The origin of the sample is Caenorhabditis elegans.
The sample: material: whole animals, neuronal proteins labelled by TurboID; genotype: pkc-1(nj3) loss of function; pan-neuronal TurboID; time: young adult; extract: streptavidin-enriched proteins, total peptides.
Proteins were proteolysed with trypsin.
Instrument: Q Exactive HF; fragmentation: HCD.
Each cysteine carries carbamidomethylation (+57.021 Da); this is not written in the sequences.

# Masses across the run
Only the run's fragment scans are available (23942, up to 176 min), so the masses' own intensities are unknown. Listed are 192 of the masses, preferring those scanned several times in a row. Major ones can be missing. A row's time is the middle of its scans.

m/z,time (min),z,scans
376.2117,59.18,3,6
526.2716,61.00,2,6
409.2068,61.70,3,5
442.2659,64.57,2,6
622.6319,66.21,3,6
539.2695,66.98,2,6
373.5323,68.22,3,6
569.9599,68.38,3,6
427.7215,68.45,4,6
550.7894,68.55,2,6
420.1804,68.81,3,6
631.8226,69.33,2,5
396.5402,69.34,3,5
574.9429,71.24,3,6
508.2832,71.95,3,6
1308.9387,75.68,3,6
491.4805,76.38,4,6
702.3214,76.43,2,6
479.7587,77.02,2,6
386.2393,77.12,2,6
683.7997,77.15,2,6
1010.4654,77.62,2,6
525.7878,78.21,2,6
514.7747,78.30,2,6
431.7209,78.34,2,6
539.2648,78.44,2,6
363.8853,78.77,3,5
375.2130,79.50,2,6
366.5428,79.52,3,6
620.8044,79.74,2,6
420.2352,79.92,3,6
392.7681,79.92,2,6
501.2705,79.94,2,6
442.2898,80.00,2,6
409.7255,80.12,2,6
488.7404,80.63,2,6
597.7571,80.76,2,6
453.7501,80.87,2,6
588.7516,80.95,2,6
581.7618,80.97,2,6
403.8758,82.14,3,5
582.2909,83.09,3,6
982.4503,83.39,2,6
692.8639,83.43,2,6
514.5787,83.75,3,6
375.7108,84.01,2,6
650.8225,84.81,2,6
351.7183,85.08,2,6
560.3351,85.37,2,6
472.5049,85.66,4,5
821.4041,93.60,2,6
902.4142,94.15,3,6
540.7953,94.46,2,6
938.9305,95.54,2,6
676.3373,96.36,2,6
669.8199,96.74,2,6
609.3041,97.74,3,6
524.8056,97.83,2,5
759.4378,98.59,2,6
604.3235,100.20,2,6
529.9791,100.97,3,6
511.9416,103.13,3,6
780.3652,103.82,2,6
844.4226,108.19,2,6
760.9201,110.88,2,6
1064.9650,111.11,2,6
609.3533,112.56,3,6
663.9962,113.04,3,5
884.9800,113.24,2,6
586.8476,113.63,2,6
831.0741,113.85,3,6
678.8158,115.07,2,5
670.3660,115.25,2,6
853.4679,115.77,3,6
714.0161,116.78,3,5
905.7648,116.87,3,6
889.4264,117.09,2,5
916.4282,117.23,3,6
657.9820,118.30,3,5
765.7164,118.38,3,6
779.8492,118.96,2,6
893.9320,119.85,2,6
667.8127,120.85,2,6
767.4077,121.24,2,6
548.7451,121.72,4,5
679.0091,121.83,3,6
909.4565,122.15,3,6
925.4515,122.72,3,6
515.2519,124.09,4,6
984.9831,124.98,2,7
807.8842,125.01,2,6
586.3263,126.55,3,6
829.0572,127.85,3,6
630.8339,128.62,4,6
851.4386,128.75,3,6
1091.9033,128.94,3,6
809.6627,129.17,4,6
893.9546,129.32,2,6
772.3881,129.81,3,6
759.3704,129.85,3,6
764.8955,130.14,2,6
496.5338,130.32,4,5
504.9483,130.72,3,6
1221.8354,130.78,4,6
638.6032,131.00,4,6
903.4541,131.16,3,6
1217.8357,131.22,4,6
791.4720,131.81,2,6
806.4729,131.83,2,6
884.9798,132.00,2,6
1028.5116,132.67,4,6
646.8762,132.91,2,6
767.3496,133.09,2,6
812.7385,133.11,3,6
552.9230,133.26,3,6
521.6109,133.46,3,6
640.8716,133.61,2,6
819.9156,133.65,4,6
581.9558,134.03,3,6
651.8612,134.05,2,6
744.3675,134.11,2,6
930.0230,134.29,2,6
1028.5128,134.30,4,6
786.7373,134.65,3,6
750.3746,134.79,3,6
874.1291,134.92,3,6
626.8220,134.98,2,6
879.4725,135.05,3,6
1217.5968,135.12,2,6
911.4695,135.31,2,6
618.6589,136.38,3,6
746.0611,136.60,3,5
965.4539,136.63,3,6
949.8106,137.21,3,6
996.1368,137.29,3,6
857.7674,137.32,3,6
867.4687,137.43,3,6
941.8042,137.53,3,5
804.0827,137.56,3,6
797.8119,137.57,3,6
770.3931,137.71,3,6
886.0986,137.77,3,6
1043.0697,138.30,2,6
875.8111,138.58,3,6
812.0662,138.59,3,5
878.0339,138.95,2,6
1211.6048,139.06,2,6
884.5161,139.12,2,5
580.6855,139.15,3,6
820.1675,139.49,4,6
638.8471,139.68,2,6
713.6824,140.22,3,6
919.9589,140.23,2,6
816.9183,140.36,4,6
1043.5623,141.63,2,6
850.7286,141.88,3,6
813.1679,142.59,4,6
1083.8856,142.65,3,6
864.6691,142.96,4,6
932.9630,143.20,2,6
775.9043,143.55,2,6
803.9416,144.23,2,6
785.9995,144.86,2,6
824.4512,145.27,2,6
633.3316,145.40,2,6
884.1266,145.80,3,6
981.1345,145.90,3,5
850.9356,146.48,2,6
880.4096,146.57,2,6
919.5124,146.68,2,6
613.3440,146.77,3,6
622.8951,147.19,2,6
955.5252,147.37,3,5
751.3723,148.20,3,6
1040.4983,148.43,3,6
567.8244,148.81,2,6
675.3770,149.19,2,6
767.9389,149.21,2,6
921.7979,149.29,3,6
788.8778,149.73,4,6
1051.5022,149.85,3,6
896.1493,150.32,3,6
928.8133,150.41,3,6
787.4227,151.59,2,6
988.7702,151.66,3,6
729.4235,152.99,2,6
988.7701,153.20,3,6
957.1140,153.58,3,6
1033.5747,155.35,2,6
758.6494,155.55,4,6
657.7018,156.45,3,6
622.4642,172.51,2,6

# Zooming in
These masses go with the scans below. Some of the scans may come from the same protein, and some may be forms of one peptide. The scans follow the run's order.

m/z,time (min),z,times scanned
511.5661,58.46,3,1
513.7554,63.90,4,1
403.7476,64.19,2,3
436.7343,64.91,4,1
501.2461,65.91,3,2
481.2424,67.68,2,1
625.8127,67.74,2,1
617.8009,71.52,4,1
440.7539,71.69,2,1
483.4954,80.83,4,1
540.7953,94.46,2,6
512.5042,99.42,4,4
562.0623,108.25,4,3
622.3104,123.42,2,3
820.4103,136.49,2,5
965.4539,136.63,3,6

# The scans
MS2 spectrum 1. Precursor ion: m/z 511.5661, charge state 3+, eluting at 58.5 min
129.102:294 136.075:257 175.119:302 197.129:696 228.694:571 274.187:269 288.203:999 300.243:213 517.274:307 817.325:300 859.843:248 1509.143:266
Peptide: KAEEEDDAQNDIR (90%)
Fragment matches: 175.119 is y1 | 288.203 is y2 | 517.274 is y4 | 817.325 is b7

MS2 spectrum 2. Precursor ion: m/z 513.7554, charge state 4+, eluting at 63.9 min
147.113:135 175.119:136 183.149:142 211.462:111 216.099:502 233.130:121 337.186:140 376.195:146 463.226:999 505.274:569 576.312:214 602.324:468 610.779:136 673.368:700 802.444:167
Peptide: TNYGQSAIHHQAAPISSNR (90%)
Fragment matches: 175.119 is y1 | 216.099 is b2 | 337.186 is y6 2+ | 376.195 is y3 | 463.226 is y4 | 576.312 is y5 | 610.779 is b11-NH3 2+ | 673.368 is y6

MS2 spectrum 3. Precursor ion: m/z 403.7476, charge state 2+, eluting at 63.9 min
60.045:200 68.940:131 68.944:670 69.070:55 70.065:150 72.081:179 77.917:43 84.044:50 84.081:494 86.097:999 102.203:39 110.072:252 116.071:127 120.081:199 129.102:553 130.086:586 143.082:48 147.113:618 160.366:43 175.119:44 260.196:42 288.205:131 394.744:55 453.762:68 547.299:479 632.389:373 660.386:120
Peptide: unidentified

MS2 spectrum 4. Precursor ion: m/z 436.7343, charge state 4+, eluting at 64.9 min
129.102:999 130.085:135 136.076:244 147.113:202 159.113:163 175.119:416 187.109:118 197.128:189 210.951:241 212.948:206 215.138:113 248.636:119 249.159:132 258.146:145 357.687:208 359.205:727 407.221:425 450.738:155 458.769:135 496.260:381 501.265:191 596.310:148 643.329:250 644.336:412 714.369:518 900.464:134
Peptide: KKNDSAVTSVAFHPSR (99%)
Fragment matches: 129.102 is b2 2+ | 159.113 is internal-SV-CO | 175.119 is y1 | 187.109 is internal-SV | 248.636 is y4 2+ | 258.146 is internal-SAV | 357.687 is y6 2+ | 359.205 is y3 | 407.221 is y7 2+ | 450.738 is y8 2+ | 496.260 is y4 | 501.265 is y9 2+ | 643.329 is y5 | 644.336 is b6 | 714.369 is y6 | 900.464 is y8

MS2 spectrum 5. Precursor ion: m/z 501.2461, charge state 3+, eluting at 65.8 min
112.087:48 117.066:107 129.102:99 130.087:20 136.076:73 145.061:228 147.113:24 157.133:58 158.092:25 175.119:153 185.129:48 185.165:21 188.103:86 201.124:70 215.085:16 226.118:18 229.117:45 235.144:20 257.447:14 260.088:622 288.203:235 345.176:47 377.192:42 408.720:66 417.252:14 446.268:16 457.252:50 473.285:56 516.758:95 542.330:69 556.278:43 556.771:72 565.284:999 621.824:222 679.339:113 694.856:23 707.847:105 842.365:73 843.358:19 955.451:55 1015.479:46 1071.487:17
Peptide: SGDLPSENREELR (99%)
Fragment matches: 112.087 is R-NH3 immonium | 117.066 is a2 | 145.061 is b2 | 158.092 is y1-NH3 | 175.119 is y1 | 201.124 is internal-DL-CO | 229.117 is internal-DL | 260.088 is b3 | 288.203 is y2 | 408.720 is y6 2+ | 516.758 is y8 2+ | 556.278 is y9-H2O 2+ | 556.771 is y9-NH3 2+ | 565.284 is y9 2+ | 621.824 is y10 2+ | 679.339 is y11 2+ | 707.847 is y12 2+ | 1015.479 is y8-NH3

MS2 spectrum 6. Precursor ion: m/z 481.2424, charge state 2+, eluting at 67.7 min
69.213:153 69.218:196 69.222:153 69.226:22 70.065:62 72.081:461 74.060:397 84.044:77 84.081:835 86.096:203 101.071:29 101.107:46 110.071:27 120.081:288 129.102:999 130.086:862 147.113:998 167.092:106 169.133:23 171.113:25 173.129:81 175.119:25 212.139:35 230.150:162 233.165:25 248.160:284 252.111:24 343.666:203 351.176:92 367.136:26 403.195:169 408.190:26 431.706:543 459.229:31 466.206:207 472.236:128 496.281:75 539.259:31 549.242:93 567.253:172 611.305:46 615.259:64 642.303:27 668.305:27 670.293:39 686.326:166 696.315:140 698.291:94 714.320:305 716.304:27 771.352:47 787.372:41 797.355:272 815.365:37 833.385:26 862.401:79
Peptide: none found

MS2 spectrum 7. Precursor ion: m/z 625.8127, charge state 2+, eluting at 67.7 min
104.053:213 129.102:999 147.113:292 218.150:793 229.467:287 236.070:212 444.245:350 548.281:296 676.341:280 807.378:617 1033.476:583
Peptide: RIYDQMPEAK (99%)
Fragment matches: 104.053 is M immonium | 129.102 is y1-H2O | 147.113 is y1 | 218.150 is y2 | 444.245 is y4 | 548.281 is b4 | 676.341 is b5 | 807.378 is b6 | 1033.476 is b8

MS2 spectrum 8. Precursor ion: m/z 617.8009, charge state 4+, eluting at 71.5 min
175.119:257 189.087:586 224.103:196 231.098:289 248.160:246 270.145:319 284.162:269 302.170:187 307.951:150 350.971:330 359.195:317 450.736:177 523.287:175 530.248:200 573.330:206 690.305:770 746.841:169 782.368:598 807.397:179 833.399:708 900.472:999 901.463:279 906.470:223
Peptide: GTTEGGDHLSNEELKPTEPVETK (60%)
Fragment matches: 248.160 is y2 | 359.195 is y3-H2O | 450.736 is y8 2+ | 573.330 is y5 | 833.399 is b16 2+ | 900.472 is y8

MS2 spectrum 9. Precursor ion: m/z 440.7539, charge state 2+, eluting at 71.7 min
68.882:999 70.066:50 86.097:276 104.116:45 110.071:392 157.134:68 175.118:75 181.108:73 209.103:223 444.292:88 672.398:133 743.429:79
Peptide: HALDGLVR (99%)
Fragment matches: 86.097 is L/I immonium | 110.071 is H immonium | 175.118 is y1 | 181.108 is a2 | 209.103 is b2 | 444.292 is y4 | 672.398 is y6 | 743.429 is y7

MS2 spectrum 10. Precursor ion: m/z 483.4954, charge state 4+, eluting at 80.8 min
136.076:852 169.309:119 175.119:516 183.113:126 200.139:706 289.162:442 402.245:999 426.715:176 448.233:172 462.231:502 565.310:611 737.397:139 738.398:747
Peptide: KDDVLSHGAVTNEYLNR (90%)
Fragment matches: 136.076 is Y immonium | 175.119 is y1 | 289.162 is y2 | 402.245 is y3 | 426.715 is b8 2+ | 462.231 is b9 2+ | 565.310 is y4

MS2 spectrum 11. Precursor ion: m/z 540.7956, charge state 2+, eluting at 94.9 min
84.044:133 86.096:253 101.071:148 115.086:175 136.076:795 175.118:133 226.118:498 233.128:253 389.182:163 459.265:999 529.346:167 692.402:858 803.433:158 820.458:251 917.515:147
Peptide: YPQYLAGIR (99%)
Fragment matches: 84.044 is Q-NH3 immonium | 86.096 is L/I immonium | 101.071 is Q immonium | 136.076 is Y immonium | 175.118 is y1 | 226.118 is internal-PQ | 233.128 is a2 | 389.182 is b3 | 459.265 is y8 2+ | 529.346 is y5 | 692.402 is y6 | 803.433 is y7-NH3 | 820.458 is y7 | 917.515 is y8

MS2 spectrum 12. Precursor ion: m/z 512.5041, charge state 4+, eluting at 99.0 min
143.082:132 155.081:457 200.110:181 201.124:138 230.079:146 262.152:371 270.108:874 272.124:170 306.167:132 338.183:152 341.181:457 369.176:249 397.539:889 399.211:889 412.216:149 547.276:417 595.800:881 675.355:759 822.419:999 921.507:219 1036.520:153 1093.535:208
Peptide: no reliable match

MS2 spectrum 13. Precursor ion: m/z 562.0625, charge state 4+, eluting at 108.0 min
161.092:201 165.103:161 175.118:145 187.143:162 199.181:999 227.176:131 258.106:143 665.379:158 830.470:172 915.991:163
Peptide: IITSSLATEEELKAIDKEVR (90%)
Fragment matches: 175.118 is y1 | 199.181 is a2 | 227.176 is b2 | 830.470 is y7 | 915.991 is y16 2+

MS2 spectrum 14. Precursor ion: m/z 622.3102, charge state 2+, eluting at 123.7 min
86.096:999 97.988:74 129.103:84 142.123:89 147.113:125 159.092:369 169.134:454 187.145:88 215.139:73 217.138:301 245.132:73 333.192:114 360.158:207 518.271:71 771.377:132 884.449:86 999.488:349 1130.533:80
Peptide: LMDLANYFTR (90%)
Fragment matches: 86.096 is L/I immonium | 217.138 is a2 | 245.132 is b2 | 360.158 is b3 | 771.377 is y6 | 999.488 is y8 | 1130.533 is y9

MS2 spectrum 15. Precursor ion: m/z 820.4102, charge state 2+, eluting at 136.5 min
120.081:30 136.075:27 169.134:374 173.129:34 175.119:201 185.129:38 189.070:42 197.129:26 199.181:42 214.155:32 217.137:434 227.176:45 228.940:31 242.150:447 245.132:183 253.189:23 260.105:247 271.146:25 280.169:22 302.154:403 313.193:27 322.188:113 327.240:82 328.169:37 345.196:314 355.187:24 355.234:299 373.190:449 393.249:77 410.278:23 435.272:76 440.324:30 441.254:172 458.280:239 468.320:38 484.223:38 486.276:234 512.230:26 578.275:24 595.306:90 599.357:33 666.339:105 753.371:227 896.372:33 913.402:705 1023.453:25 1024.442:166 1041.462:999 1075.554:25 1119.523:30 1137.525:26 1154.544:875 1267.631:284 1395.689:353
Peptide: LMGALLQCSACLFR (99%)
Fragment matches: 120.081 is F immonium | 175.119 is y1 | 185.129 is internal-AL | 189.070 is internal-MG | 199.181 is internal-LL-CO | 214.155 is internal-LQ-CO | 217.137 is a2 | 227.176 is internal-LL | 242.150 is internal-LQ | 245.132 is b2 | 260.105 is internal-MGA | 302.154 is b3 | 322.188 is y2 | 345.196 is a4 | 355.234 is internal-LLQ | 373.190 is b4 | 435.272 is y3 | 458.280 is a5 | 486.276 is b5 | 512.230 is y8-H2O 2+ | 578.275 is y4-NH3 | 595.306 is y4 | 599.357 is b6 | 666.339 is y5 | 753.371 is y6 | 896.372 is y7-NH3 | 913.402 is y7 | 1023.453 is y8-H2O | 1024.442 is y8-NH3 | 1041.462 is y8 | 1137.525 is y9-NH3 | 1154.544 is y9 | 1267.631 is y10 | 1395.689 is y12

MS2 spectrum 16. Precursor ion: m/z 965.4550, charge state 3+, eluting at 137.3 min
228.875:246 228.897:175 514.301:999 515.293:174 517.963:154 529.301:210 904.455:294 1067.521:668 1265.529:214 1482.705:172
Peptide: KEGLTPFFACCTAGSTVYGAFDPLER (60%)
Fragment matches: 514.301 is y4 | 529.301 is b5 | 904.455 is y8 | 1067.521 is y9

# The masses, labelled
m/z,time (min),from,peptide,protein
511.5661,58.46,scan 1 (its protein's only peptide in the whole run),KAEEEDDAQNDIR,ZK512.2 (rests on one peptide)
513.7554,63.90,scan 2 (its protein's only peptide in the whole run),TNYGQSAIHHQAAPISSNR,smap-1 (rests on one peptide)
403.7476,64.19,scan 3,unassigned,-
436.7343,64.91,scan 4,KKNDSAVTSVAFHPSR,cash-1
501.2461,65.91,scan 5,SGDLPSENREELR,abts-1
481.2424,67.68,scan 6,unassigned,-
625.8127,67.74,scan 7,RIYDQMPEAK,nduf-7
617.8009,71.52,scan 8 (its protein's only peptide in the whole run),GTTEGGDHLSNEELKPTEPVETK (uncertain),"ADP-ribosylation factor GTPase-activating protein 1 (P90904), if the peptide is right (rests on one peptide)"
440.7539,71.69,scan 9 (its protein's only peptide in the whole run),HALDGLVR,slc-25a10 (rests on one peptide)
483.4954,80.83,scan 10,KDDVLSHGAVTNEYLNR,glutamate synthase (NADH) (K8F7V7)
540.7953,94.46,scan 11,YPQYLAGIR,ahcy-1
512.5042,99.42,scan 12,unassigned,-
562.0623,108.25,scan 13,IITSSLATEEELKAIDKEVR,pdha-1
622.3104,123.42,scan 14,LMDLANYFTR,unc-25
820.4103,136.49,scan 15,LMGALLQCSACLFR,unc-25
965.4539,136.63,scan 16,KEGLTPFFACCTAGSTVYGAFDPLER (uncertain),"unc-25, if the peptide is right"

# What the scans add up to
- Scans 14 and 15: 2 peptides of Glutamate decarboxylase 1 (unc-25, G5EDB7). These scans cover residues 321-334 and 398-407 of its 508 residues. Scan 16 may belong here too.